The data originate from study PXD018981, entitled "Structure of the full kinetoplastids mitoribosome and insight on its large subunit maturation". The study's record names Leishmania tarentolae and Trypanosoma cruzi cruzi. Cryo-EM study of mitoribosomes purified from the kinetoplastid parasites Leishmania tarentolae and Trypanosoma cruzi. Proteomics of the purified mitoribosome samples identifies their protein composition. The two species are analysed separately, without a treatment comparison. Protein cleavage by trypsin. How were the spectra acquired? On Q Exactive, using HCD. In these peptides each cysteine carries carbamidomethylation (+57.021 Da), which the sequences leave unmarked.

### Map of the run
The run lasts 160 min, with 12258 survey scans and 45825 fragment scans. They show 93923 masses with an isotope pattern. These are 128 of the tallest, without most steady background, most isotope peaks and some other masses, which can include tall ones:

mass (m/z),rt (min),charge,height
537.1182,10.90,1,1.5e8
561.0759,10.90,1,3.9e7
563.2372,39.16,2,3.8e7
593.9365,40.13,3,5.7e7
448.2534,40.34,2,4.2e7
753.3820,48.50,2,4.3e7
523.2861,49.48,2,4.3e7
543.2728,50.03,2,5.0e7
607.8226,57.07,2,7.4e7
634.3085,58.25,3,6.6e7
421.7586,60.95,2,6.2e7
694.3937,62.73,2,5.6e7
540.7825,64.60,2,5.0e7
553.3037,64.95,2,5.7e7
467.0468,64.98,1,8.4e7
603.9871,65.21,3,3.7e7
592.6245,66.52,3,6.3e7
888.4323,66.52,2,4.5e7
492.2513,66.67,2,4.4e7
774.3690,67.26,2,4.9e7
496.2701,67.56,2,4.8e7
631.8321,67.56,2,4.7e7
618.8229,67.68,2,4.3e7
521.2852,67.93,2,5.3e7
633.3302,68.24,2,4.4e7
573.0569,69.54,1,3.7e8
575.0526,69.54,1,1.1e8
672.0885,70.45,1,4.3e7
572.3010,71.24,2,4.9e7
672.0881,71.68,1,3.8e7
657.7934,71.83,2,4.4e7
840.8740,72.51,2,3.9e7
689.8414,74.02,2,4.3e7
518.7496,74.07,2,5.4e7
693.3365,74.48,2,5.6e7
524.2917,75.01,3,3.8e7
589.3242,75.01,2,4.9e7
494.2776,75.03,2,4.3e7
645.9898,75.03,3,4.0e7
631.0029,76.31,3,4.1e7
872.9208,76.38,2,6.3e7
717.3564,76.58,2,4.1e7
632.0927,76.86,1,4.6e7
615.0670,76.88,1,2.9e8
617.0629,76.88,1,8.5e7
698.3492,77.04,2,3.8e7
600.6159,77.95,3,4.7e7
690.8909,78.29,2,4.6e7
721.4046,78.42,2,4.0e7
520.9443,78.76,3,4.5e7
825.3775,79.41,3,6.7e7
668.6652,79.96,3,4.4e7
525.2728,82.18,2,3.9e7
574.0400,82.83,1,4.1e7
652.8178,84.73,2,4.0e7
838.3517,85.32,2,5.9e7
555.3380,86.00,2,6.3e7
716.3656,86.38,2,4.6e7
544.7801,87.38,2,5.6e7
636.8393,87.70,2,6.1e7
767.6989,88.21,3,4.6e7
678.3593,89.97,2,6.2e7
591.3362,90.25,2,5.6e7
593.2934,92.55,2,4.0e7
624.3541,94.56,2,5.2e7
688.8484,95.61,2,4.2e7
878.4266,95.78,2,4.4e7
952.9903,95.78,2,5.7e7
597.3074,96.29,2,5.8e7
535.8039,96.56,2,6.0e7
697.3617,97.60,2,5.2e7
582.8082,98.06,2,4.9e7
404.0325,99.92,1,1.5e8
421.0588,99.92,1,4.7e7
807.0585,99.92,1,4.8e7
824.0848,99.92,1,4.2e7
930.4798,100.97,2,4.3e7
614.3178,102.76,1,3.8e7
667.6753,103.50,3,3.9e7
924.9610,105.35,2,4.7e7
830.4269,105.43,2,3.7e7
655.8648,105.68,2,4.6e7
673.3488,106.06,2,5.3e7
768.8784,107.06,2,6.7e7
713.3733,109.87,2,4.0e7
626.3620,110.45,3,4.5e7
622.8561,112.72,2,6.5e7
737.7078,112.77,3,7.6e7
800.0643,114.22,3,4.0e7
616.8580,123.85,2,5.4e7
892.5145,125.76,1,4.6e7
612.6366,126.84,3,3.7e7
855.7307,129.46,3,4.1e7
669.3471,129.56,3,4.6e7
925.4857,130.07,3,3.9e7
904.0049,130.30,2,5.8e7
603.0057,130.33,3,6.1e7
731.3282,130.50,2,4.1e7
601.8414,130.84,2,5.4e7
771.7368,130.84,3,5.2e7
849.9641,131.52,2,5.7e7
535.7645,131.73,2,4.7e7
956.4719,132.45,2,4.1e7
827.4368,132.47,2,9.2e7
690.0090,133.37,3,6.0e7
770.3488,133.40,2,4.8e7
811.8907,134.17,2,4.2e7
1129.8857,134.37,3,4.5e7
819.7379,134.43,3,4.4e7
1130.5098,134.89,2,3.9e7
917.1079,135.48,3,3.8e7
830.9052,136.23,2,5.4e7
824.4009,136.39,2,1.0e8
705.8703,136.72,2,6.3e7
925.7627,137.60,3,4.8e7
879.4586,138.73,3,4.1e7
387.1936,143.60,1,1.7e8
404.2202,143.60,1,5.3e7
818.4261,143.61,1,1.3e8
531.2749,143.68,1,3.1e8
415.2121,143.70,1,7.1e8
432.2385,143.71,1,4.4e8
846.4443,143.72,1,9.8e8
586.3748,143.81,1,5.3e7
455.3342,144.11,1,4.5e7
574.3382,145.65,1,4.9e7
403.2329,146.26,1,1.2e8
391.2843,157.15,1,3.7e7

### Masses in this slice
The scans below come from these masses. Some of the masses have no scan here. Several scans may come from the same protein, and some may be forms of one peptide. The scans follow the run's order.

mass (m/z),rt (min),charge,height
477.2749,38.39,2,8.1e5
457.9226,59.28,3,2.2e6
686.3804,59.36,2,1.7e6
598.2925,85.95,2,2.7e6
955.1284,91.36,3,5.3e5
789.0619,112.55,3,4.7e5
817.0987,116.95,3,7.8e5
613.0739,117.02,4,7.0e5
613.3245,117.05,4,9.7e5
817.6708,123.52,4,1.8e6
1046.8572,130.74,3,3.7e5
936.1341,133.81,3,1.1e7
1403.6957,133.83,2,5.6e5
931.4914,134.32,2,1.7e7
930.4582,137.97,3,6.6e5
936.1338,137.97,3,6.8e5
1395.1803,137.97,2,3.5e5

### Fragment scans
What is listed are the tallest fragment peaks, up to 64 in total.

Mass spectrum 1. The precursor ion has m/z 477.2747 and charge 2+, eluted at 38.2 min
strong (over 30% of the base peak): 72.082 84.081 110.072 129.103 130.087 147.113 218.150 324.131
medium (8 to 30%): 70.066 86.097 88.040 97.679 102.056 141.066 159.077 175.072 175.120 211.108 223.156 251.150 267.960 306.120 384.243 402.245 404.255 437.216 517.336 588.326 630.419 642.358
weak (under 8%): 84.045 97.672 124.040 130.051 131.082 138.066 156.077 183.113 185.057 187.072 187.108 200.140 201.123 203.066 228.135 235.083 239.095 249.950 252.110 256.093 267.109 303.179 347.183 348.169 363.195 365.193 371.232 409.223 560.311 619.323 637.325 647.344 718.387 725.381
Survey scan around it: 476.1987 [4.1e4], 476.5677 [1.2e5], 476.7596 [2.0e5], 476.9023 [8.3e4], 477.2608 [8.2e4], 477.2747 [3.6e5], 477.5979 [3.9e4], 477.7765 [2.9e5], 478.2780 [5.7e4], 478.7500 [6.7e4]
Explained peaks:
| m/z | ion |
|---|---|
| 147.113 | y1 |
| 218.150 | y2 |
| 404.255 | y4 |
| 517.336 | y5 |
| 630.419 | y6 |
| 384.243 | y7++ |
| 187.072 | b2 |
| 324.131 | b3 |
| 437.216 | b4 |
| 637.325 | b6 |
| 129.103 | y1-H2O |
| 130.087 | y1-NH3 |
| 200.140 | y2-H2O |
| 201.123 | y2-NH3 |
| 306.120 | b3-H2O |
| 619.323 | b6-H2O |
| 718.387 | b7-H2O |
| 159.077 | a2 |
| 409.223 | a4 |
| 187.108 | int SV |
| 223.156 | int HI-CO |
| 251.150 | int HI |
| 267.109 | int EH |
| 371.232 | int ISVA |
| 72.082 | imm. V |
| 84.045 | imm. E-H2O |
| 84.081 | imm. K-NH3 |
| 86.097 | imm. L/I |
| 102.056 | imm. E |
| 110.072 | imm. H |
Peptide call: GEHIISVAK (99%)

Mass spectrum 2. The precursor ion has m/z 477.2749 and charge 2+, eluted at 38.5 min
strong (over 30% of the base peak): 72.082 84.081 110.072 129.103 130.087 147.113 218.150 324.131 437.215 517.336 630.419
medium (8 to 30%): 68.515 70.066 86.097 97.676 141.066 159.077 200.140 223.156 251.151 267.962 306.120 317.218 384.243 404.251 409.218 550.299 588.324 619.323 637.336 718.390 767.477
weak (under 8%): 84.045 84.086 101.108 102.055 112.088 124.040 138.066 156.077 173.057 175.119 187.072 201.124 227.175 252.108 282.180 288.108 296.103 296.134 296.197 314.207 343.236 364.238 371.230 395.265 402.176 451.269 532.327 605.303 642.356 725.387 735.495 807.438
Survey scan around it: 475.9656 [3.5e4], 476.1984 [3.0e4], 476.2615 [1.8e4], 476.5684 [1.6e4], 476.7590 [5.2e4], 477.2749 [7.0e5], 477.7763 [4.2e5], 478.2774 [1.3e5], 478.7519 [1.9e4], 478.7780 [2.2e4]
The same precursor as scan 1 and at about the same time. Shared peaks include scan 1's b4, b6, y1, y2, y4, y5, y6 and y7++.
Explained peaks:
| m/z | ion |
|---|---|
| 147.113 | y1 |
| 218.150 | y2 |
| 317.218 | y3 |
| 404.251 | y4 |
| 517.336 | y5 |
| 630.419 | y6 |
| 767.477 | y7 |
| 384.243 | y7++ |
| 187.072 | b2 |
| 324.131 | b3 |
| 437.215 | b4 |
| 550.299 | b5 |
| 637.336 | b6 |
| 807.438 | b8 |
| 129.103 | y1-H2O |
| 130.087 | y1-NH3 |
| 200.140 | y2-H2O |
| 201.124 | y2-NH3 |
| 306.120 | b3-H2O |
| 619.323 | b6-H2O |
| 718.390 | b7-H2O |
| 159.077 | a2 |
| 296.134 | a3 |
| 409.218 | a4 |
| 223.156 | int HI-CO |
| 227.175 | int II |
| 251.151 | int HI |
| 296.197 | int IIS-H2O |
| 314.207 | int IIS |
| 364.238 | int HII |
| 371.230 | int ISVA |
| 451.269 | int HIIS |
| 72.082 | imm. V |
| 84.045 | imm. E-H2O |
| 84.081 | imm. K-NH3 |
| 86.097 | imm. L/I |
| 101.108 | imm. K |
| 102.055 | imm. E |
| 110.072 | imm. H |
Peptide call: GEHIISVAK (99%)

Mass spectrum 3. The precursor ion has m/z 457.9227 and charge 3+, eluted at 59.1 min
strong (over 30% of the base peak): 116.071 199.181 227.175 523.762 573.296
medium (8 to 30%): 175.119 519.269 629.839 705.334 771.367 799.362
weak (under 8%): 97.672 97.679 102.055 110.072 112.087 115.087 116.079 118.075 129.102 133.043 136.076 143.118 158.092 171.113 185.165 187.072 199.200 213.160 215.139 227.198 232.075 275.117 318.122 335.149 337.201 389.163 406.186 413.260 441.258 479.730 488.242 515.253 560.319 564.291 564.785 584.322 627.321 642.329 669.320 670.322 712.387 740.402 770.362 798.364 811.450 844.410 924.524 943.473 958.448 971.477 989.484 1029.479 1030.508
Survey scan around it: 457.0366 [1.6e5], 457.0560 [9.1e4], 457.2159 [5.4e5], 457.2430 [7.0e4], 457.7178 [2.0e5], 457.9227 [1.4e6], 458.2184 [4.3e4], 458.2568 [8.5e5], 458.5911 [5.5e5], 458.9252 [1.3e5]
Explained peaks:
| m/z | ion |
|---|---|
| 175.119 | y1 |
| 335.149 | y2 |
| 406.186 | y3 |
| 519.269 | y4 |
| 705.334 | y6 |
| 488.242 | y8++ |
| 523.762 | y9++ |
| 573.296 | y10++ |
| 629.839 | y11++ |
| 227.175 | b2 |
| 158.092 | y1-NH3 |
| 318.122 | y2-NH3 |
| 389.163 | y3-NH3 |
| 844.410 | y7-NH3 |
| 958.448 | y8-NH3 |
| 479.730 | y8-NH3++ |
| 515.253 | y9-NH3++ |
| 564.291 | y10-H2O++ |
| 564.785 | y10-NH3++ |
| 199.181 | a2 |
| 143.118 | int VA-CO |
| 171.113 | int VA |
| 185.165 | int LV-CO |
| 187.072 | int GE |
| 213.160 | int LV |
| 232.075 | int AC |
| 441.258 | int VANR |
| 102.055 | imm. E |
| 112.087 | imm. R-NH3 |
| 133.043 | imm. C(cam) |
Peptide call: LLVANRGEIACR (98%)

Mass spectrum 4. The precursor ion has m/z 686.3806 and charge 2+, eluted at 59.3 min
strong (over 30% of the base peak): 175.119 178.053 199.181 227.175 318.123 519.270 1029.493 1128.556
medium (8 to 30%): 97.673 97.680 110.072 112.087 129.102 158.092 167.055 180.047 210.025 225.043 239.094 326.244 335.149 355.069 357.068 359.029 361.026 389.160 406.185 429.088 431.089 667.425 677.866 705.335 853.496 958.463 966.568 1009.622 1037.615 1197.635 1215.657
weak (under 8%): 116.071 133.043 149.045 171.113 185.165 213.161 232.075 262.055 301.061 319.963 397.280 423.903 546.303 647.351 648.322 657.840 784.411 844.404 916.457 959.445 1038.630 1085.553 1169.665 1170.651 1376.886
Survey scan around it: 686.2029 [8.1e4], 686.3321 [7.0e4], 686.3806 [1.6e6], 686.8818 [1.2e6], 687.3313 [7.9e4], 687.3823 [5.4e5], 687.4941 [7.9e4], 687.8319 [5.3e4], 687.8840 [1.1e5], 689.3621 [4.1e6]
The same neutral mass as scan 3, at another charge and at about the same time. Recurring here: scan 3's b2, y1, y2, y3, y4 and y6.
Explained peaks:
| m/z | ion |
|---|---|
| 175.119 | y1 |
| 335.149 | y2 |
| 406.185 | y3 |
| 519.270 | y4 |
| 648.322 | y5 |
| 705.335 | y6 |
| 227.175 | b2 |
| 326.244 | b3 |
| 397.280 | b4 |
| 667.425 | b6 |
| 853.496 | b8 |
| 966.568 | b9 |
| 1037.615 | b10 |
| 1197.635 | b11 |
| 158.092 | y1-NH3 |
| 318.123 | y2-NH3 |
| 389.160 | y3-NH3 |
| 844.404 | y7-NH3 |
| 958.463 | y8-NH3 |
| 1029.493 | y9-NH3 |
| 1128.556 | y10-NH3 |
| 199.181 | a2 |
| 1009.622 | a10 |
| 677.866 | p-NH3++ |
| 171.113 | int VA |
| 185.165 | int LV-CO |
| 213.161 | int LV |
| 232.075 | int AC |
| 112.087 | imm. R-NH3 |
| 133.043 | imm. C(cam) |
Peptide call: LLVANRGEIACR (98%)

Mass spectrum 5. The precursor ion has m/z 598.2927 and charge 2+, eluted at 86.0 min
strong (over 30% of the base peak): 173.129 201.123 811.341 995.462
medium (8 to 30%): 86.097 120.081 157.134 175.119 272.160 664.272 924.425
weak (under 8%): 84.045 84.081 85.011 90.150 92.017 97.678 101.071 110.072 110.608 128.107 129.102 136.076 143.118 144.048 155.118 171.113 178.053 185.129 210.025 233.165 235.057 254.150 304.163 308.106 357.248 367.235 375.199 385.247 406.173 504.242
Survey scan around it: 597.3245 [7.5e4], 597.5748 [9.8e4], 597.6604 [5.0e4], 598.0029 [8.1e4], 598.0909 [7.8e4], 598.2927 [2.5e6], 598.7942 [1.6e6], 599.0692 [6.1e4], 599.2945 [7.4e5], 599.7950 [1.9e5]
Explained peaks:
| m/z | ion |
|---|---|
| 175.119 | y1 |
| 304.163 | y2 |
| 375.199 | y3 |
| 504.242 | y4 |
| 664.272 | y5 |
| 811.341 | y6 |
| 406.173 | y6++ |
| 924.425 | y7 |
| 995.462 | y8 |
| 201.123 | b2 |
| 272.160 | b3 |
| 385.247 | b4 |
| 254.150 | b3-H2O |
| 367.235 | b4-H2O |
| 173.129 | a2 |
| 357.248 | a4 |
| 143.118 | int VA-CO |
| 157.134 | int AL-CO |
| 171.113 | int VA |
| 185.129 | int AL |
| 308.106 | int FC |
| 84.045 | imm. E-H2O |
| 86.097 | imm. L/I |
| 120.081 | imm. F |
Peptide call: TVALFCEAER (99%)

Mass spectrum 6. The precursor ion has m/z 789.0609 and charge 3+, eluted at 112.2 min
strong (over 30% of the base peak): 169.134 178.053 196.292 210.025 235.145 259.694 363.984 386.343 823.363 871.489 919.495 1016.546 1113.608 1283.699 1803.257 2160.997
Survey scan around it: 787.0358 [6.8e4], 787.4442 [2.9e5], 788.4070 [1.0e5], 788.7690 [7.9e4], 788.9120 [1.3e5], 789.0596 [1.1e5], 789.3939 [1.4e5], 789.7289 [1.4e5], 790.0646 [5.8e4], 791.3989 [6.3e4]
Explained peaks:
| m/z | ion |
|---|---|
| 919.495 | y8 |
| 1016.546 | y9 |
| 1113.608 | y10 |
| 1283.699 | y12 |
| 823.363 | b8 |
Peptide call: HVAEADEAVCIGPPPAVNSYLR (60%)

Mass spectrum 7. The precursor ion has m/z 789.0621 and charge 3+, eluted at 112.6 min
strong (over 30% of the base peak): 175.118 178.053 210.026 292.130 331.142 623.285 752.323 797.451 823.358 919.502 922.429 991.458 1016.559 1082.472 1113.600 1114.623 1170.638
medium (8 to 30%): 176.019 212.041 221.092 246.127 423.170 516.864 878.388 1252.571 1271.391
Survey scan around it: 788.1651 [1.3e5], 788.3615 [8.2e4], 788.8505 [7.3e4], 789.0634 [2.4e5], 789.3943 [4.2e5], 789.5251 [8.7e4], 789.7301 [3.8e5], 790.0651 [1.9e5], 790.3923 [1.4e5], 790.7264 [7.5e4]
Explained peaks:
| m/z | ion |
|---|---|
| 175.118 | y1 |
| 919.502 | y8 |
| 1016.559 | y9 |
| 1113.600 | y10 |
| 1170.638 | y11 |
| 623.285 | b6 |
| 752.323 | b7 |
| 823.358 | b8 |
| 922.429 | b9 |
| 1082.472 | b10 |
| 1252.571 | b12 |
| 331.142 | int AVC |
Peptide call: HVAEADEAVCIGPPPAVNSYLR (90%)

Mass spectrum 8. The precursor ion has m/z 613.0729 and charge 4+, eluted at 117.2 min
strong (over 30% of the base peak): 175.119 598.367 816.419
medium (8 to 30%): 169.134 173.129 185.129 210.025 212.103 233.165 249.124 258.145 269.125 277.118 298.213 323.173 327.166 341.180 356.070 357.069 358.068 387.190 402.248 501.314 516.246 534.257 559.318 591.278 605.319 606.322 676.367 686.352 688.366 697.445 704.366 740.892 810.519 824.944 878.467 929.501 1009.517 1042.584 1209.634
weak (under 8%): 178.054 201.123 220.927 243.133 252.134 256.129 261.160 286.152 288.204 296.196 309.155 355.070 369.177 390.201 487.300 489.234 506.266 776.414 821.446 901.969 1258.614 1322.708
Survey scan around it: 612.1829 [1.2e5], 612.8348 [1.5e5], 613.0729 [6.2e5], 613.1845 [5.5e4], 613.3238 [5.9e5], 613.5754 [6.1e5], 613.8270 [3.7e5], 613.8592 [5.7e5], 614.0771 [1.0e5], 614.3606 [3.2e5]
Explained peaks:
| m/z | ion |
|---|---|
| 175.119 | y1 |
| 606.322 | y5 |
| 821.446 | y7 |
| 878.467 | y8 |
| 1009.517 | y9 |
| 1209.634 | y11 |
| 605.319 | y11++ |
| 1322.708 | y12 |
| 740.892 | y14++ |
| 776.414 | y15++ |
| 824.944 | y16++ |
| 901.969 | y18++ |
| 688.366 | y20+++ |
| 258.145 | b3 |
| 387.190 | b4 |
| 534.257 | b5 |
| 704.366 | b7 |
| 816.419 | y16-NH3++ |
| 369.177 | b4-H2O |
| 516.246 | b5-H2O |
| 686.352 | b7-H2O |
| 676.367 | a7 |
| 252.134 | int GPP |
| 256.129 | int PAS |
| 323.173 | int GPPA |
| 327.166 | int PASA |
| 390.201 | int IEF |
Peptide call: SGIEFIGPPASAISLMGSKSESKR (99%)

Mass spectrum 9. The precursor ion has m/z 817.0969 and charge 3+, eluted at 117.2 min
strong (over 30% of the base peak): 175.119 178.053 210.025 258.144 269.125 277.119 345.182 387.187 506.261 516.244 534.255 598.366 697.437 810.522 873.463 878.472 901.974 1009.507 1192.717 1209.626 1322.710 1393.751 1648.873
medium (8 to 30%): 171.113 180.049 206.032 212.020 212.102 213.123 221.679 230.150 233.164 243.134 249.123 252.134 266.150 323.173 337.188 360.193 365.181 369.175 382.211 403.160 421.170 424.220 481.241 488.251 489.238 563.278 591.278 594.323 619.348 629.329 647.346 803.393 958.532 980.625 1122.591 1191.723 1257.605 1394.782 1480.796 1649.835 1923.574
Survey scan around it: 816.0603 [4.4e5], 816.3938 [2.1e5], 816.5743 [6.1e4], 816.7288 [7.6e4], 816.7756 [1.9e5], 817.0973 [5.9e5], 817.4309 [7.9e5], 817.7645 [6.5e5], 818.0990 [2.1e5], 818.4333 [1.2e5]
The same neutral mass as scan 8, at another charge and at about the same time. The peaks in common include that scan's b4, b5, y1, y8, y9, y11, y12 and y18++.
Explained peaks:
| m/z | ion |
|---|---|
| 175.119 | y1 |
| 878.472 | y8 |
| 1009.507 | y9 |
| 1122.591 | y10 |
| 1209.626 | y11 |
| 1322.710 | y12 |
| 1393.751 | y13 |
| 1480.796 | y14 |
| 1648.873 | y16 |
| 873.463 | y17++ |
| 901.974 | y18++ |
| 258.144 | b3 |
| 387.187 | b4 |
| 534.255 | b5 |
| 647.346 | b6 |
| 369.175 | b4-H2O |
| 516.244 | b5-H2O |
| 629.329 | b6-H2O |
| 230.150 | a3 |
| 506.261 | a5 |
| 619.348 | a6 |
| 171.113 | int GI |
| 243.134 | int IE |
| 249.123 | int EF-CO |
| 252.134 | int GPP |
| 266.150 | int PPA |
| 277.119 | int EF |
| 323.173 | int GPPA |
| 424.220 | int PPASA |
Peptide call: SGIEFIGPPASAISLMGSKSESKR (99%)

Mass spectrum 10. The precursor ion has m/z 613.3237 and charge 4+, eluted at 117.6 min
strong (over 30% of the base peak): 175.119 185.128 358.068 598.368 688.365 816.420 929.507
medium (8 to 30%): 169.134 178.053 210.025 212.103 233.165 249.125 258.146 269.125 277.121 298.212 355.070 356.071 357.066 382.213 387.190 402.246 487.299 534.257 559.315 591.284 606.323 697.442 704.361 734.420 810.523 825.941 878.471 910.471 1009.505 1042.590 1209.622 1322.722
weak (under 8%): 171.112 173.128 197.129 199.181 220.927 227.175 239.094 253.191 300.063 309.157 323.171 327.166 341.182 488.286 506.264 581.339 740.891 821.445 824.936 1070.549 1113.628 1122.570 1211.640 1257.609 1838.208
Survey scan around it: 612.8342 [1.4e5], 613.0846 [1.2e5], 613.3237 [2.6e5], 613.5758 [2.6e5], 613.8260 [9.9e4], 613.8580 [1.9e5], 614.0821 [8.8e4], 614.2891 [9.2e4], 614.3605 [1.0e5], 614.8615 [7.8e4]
Explained peaks:
| m/z | ion |
|---|---|
| 175.119 | y1 |
| 606.323 | y5 |
| 734.420 | y6 |
| 821.445 | y7 |
| 878.471 | y8 |
| 1009.505 | y9 |
| 1209.622 | y11 |
| 1322.722 | y12 |
| 740.891 | y14++ |
| 824.936 | y16++ |
| 688.365 | y20+++ |
| 258.146 | b3 |
| 387.190 | b4 |
| 534.257 | b5 |
| 704.361 | b7 |
| 816.420 | y16-NH3++ |
| 506.264 | a5 |
| 323.171 | int GPPA |
| 327.166 | int PASA |
Peptide call: SGIEFIGPPASAISLMGSKSESKR via the M+1 peak (99%)

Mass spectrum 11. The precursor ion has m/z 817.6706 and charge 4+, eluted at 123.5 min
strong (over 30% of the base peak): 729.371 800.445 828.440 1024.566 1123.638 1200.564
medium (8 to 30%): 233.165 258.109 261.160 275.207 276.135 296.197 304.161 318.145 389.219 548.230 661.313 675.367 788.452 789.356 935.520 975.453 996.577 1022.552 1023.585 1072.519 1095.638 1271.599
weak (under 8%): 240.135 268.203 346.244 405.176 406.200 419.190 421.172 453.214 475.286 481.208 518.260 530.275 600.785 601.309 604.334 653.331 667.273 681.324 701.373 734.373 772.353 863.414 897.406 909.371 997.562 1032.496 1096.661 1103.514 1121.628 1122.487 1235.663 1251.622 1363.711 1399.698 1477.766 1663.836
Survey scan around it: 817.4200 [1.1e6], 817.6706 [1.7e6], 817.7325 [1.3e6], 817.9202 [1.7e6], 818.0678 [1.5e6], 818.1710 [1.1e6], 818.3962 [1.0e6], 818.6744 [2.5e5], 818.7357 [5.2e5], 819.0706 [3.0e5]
Explained peaks:
| m/z | ion |
|---|---|
| 275.207 | y2 |
| 346.244 | y3 |
| 475.286 | y4 |
| 604.334 | y5 |
| 675.367 | y6 |
| 788.452 | y7 |
| 935.520 | y8 |
| 1022.552 | y9 |
| 1121.628 | y10 |
| 1235.663 | y11 |
| 1363.711 | y12 |
| 1477.766 | y13 |
| 1663.836 | y15 |
| 1072.519 | y19++ |
| 530.275 | b4 |
| 601.309 | b5 |
| 729.371 | b7 |
| 828.440 | b8 |
| 1024.566 | b10 |
| 1123.638 | b11 |
| 701.373 | a7 |
| 800.445 | a8 |
| 1095.638 | a11 |
| 233.165 | int FL-CO |
| 261.160 | int FL |
| 296.197 | int VPV |
| 318.145 | int PGY |
| 481.208 | int PGYY |
| 667.273 | int PGYYGE |
Peptide call: RIMEAAGVPVVPGYYGENQNVSFLAEEAKK via the M+1 peak (99%)

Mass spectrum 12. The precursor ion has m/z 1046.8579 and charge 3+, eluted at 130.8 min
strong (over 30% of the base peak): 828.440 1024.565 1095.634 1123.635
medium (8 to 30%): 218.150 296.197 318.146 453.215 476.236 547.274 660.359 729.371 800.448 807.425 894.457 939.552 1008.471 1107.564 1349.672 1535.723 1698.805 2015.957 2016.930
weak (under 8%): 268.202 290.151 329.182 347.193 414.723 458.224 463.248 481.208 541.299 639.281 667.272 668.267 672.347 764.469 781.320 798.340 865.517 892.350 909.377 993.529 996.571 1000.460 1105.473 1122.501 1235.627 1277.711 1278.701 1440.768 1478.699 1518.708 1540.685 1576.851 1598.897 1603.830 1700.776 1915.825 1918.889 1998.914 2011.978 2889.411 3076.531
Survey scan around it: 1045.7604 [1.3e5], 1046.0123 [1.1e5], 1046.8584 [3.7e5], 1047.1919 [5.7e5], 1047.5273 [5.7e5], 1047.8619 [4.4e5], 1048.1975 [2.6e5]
Explained peaks:
| m/z | ion |
|---|---|
| 218.150 | y2 |
| 347.193 | y3 |
| 476.236 | y4 |
| 547.274 | y5 |
| 660.359 | y6 |
| 807.425 | y7 |
| 894.457 | y8 |
| 993.529 | y9 |
| 1107.564 | y10 |
| 1235.627 | y11 |
| 1349.672 | y12 |
| 1478.699 | y13 |
| 1535.723 | y14 |
| 1698.805 | y15 |
| 1918.889 | y17 |
| 2015.957 | y18 |
| 1008.471 | y18++ |
| 672.347 | b6 |
| 729.371 | b7 |
| 828.440 | b8 |
| 414.723 | b8++ |
| 463.248 | b9++ |
| 1024.565 | b10 |
| 1123.635 | b11 |
| 1277.711 | b13 |
| 1440.768 | b14 |
| 1603.830 | b15 |
| 329.182 | y3-H2O |
| 458.224 | y4-H2O |
| 1518.708 | y14-NH3 |
| 1998.914 | y18-NH3 |
| 800.448 | a8 |
| 996.571 | a10 |
| 1095.634 | a11 |
| 296.197 | int VPV |
| 318.146 | int PGY |
| 481.208 | int PGYY |
| 667.272 | int PGYYGE |
Peptide call: RIMEAAGVPVVPGYYGENQNVSFLAEEAK (99%)

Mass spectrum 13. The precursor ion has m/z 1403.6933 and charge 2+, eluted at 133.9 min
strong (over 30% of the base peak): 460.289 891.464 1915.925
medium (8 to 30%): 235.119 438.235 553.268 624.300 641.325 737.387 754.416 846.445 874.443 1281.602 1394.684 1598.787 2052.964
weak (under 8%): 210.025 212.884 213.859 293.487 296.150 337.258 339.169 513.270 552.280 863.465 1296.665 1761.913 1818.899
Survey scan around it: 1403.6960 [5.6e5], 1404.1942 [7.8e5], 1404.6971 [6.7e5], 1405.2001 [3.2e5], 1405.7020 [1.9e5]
Explained peaks:
| m/z | ion |
|---|---|
| 460.289 | y4 |
| 1281.602 | y12 |
| 1394.684 | y13 |
| 1598.787 | y15 |
| 1818.899 | y17 |
| 1915.925 | y18 |
| 2052.964 | y19 |
| 641.325 | b6 |
| 754.416 | b7 |
| 891.464 | b8 |
| 339.169 | b3-NH3 |
| 438.235 | b4-NH3 |
| 552.280 | b5-H2O |
| 553.268 | b5-NH3 |
| 624.300 | b6-NH3 |
| 737.387 | b7-NH3 |
| 874.443 | b8-NH3 |
| 235.119 | int HP |
Peptide call: QLNVDAIHPGYGFLSENASFADAITR (90%)

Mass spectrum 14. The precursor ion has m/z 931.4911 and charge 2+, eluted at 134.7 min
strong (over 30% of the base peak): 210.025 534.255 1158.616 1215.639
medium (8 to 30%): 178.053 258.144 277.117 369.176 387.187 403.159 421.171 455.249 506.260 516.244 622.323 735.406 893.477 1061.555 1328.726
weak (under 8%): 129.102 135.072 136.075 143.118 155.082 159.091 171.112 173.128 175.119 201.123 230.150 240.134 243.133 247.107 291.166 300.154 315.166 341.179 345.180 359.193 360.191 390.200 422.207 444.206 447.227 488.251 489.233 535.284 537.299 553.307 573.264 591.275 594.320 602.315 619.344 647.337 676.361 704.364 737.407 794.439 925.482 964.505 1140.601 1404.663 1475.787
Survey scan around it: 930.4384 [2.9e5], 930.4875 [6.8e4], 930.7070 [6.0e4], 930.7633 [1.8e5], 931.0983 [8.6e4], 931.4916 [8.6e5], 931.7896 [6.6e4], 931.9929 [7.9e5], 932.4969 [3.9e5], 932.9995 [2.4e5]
Relative to scan 8, the neutral mass is about 587.29 Da lighter. The peaks in common include scan 8's b3, b4, b5 and b7. Shifted by that mass: scan 8's y8 to 291.166 (y3 here), y12 to 735.406 (y7 here).
Explained peaks:
| m/z | ion |
|---|---|
| 291.166 | y3 |
| 422.207 | y4 |
| 535.284 | y5 |
| 622.323 | y6 |
| 735.406 | y7 |
| 893.477 | y9 |
| 964.505 | y10 |
| 1061.555 | y11 |
| 1158.616 | y12 |
| 1215.639 | y13 |
| 1328.726 | y14 |
| 1475.787 | y15 |
| 258.144 | b3 |
| 387.187 | b4 |
| 534.255 | b5 |
| 647.337 | b6 |
| 704.364 | b7 |
| 129.102 | y1-H2O |
| 1140.601 | y12-H2O |
| 240.134 | b3-H2O |
| 369.176 | b4-H2O |
| 516.244 | b5-H2O |
| 230.150 | a3 |
| 359.193 | a4 |
| 506.260 | a5 |
| 619.344 | a6 |
| 676.361 | a7 |
| 143.118 | int GI-CO |
| 155.082 | int GP |
| 171.112 | int GI |
| 173.128 | int IS-CO |
| 201.123 | int IS |
| 243.133 | int IE |
| 277.117 | int EF |
| 300.154 | int GIE |
| 390.200 | int IEF |
| 537.299 | int PPASAI |
Peptide call: SGIEFIGPPASAISLMGSK (99%)

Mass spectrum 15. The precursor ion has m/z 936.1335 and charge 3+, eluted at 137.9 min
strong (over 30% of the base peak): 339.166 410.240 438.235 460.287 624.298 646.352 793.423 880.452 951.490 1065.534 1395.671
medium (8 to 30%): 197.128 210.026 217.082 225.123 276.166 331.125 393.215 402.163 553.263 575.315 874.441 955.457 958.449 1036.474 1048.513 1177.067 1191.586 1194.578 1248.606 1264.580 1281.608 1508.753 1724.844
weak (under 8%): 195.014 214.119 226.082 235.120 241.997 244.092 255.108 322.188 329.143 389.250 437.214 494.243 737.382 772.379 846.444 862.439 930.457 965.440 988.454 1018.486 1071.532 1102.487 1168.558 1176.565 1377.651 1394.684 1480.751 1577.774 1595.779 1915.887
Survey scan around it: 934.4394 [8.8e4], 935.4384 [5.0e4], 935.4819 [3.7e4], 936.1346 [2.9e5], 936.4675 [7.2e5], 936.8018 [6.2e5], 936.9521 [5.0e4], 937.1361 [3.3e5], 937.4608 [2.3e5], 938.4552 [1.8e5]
Same neutral mass as scan 13, at another charge, but 4 min later. Shared peaks include that scan's y4, y12 and y13.
Explained peaks:
| m/z | ion |
|---|---|
| 276.166 | y2 |
| 389.250 | y3 |
| 460.287 | y4 |
| 575.315 | y5 |
| 646.352 | y6 |
| 793.423 | y7 |
| 880.452 | y8 |
| 951.490 | y9 |
| 1065.534 | y10 |
| 1194.578 | y11 |
| 1281.608 | y12 |
| 1394.684 | y13 |
| 1176.565 | y22++ |
| 862.439 | y8-H2O |
| 1048.513 | y10-NH3 |
| 1264.580 | y12-NH3 |
| 1377.651 | y13-NH3 |
| 1018.486 | y19-NH3++ |
| 225.123 | b2-NH3 |
| 339.166 | b3-NH3 |
| 438.235 | b4-NH3 |
| 553.263 | b5-NH3 |
| 624.298 | b6-NH3 |
| 737.382 | b7-NH3 |
| 874.441 | b8-NH3 |
| 1191.586 | b11-NH3 |
| 1248.606 | b12-NH3 |
| 1395.671 | b13-NH3 |
| 1508.753 | b14-NH3 |
| 1595.779 | b15-NH3 |
| 1724.844 | b16-NH3 |
| 955.457 | b18-NH3++ |
| 930.457 | p-NH3+++ |
| 214.119 | int NV |
| 217.082 | int SE |
| 226.082 | int EN-H2O |
| 235.120 | int HP |
| 244.092 | int EN |
| 322.188 | int AIH |
| 329.143 | int NVD |
| 331.125 | int SEN |
| 402.163 | int SENA |
| 437.214 | int DAIH |
| 1177.067 | y22++ M+1 |
Peptide call: QLNVDAIHPGYGFLSENASFADAITR (99%)

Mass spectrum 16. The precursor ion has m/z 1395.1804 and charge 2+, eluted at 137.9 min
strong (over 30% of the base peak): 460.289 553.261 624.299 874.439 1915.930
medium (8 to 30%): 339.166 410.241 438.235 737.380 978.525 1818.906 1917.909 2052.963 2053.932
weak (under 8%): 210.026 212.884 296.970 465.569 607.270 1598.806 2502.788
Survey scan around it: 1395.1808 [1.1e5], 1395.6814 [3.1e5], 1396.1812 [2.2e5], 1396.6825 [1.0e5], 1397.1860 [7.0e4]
Against scan 13, the neutral mass is about 17.03 Da lighter. Shared peaks include scan 13's y4, y18 and y19. Moved by the same mass: scan 13's b6 to 624.299, b7 to 737.380, b8 to 874.439.
Explained peaks:
| m/z | ion |
|---|---|
| 460.289 | y4 |
| 1915.930 | y18 |
| 2052.963 | y19 |
| 339.166 | b3 |
| 438.235 | b4 |
| 553.261 | b5 |
| 624.299 | b6 |
| 737.380 | b7 |
| 874.439 | b8 |
| 607.270 | b6-NH3 |
| 410.241 | a4 |
Peptide call: [Gln->pyro-Glu]-QLNVDAIHPGYGFLSENASFADAITR (90%)

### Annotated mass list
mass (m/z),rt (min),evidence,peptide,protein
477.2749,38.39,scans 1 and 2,GEHIISVAK,Methylcrotonoyl-coa carboxylase biotinylated subunitprotein-like protein (A0A640KPA4)
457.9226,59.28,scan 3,LLVANRGEIACR,Methylcrotonoyl-coa carboxylase biotinylated subunitprotein-like protein (A0A640KPA4)
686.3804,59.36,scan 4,LLVANRGEIACR,Methylcrotonoyl-coa carboxylase biotinylated subunitprotein-like protein (A0A640KPA4)
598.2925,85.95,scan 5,TVALFCEAER,Methylcrotonoyl-coa carboxylase biotinylated subunitprotein-like protein (A0A640KPA4)
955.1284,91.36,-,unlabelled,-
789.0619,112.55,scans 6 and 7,HVAEADEAVCIGPPPAVNSYLR,Methylcrotonoyl-coa carboxylase biotinylated subunitprotein-like protein (A0A640KPA4)
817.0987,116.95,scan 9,SGIEFIGPPASAISLMGSKSESKR,Methylcrotonoyl-coa carboxylase biotinylated subunitprotein-like protein (A0A640KPA4)
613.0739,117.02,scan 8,SGIEFIGPPASAISLMGSKSESKR,Methylcrotonoyl-coa carboxylase biotinylated subunitprotein-like protein (A0A640KPA4)
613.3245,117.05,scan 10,SGIEFIGPPASAISLMGSKSESKR via the M+1 peak,Methylcrotonoyl-coa carboxylase biotinylated subunitprotein-like protein (A0A640KPA4)
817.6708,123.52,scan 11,RIMEAAGVPVVPGYYGENQNVSFLAEEAKK via the M+1 peak,Methylcrotonoyl-coa carboxylase biotinylated subunitprotein-like protein (A0A640KPA4)
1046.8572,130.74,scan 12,RIMEAAGVPVVPGYYGENQNVSFLAEEAK,Methylcrotonoyl-coa carboxylase biotinylated subunitprotein-like protein (A0A640KPA4)
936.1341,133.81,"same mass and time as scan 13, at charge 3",QLNVDAIHPGYGFLSENASFADAITR,Methylcrotonoyl-coa carboxylase biotinylated subunitprotein-like protein (A0A640KPA4)
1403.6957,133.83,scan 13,QLNVDAIHPGYGFLSENASFADAITR,Methylcrotonoyl-coa carboxylase biotinylated subunitprotein-like protein (A0A640KPA4)
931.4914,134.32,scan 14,SGIEFIGPPASAISLMGSK,Methylcrotonoyl-coa carboxylase biotinylated subunitprotein-like protein (A0A640KPA4)
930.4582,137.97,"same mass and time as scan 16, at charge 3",[Gln->pyro-Glu]-QLNVDAIHPGYGFLSENASFADAITR,Methylcrotonoyl-coa carboxylase biotinylated subunitprotein-like protein (A0A640KPA4)
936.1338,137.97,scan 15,QLNVDAIHPGYGFLSENASFADAITR,Methylcrotonoyl-coa carboxylase biotinylated subunitprotein-like protein (A0A640KPA4)
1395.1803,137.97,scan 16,[Gln->pyro-Glu]-QLNVDAIHPGYGFLSENASFADAITR,Methylcrotonoyl-coa carboxylase biotinylated subunitprotein-like protein (A0A640KPA4)

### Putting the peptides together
- Scans 1, 2, 3, 4, 5, 7, 8, 9, 10, 11, 12, 13, 14, 15 and 16: 9 peptides of Methylcrotonoyl-coa carboxylase biotinylated subunitprotein-like protein (LtaPh_3136200, A0A640KPA4). These scans cover residues 61-72, 84-93 and 97-206 of its 732 residues. Scan 6 may belong here too.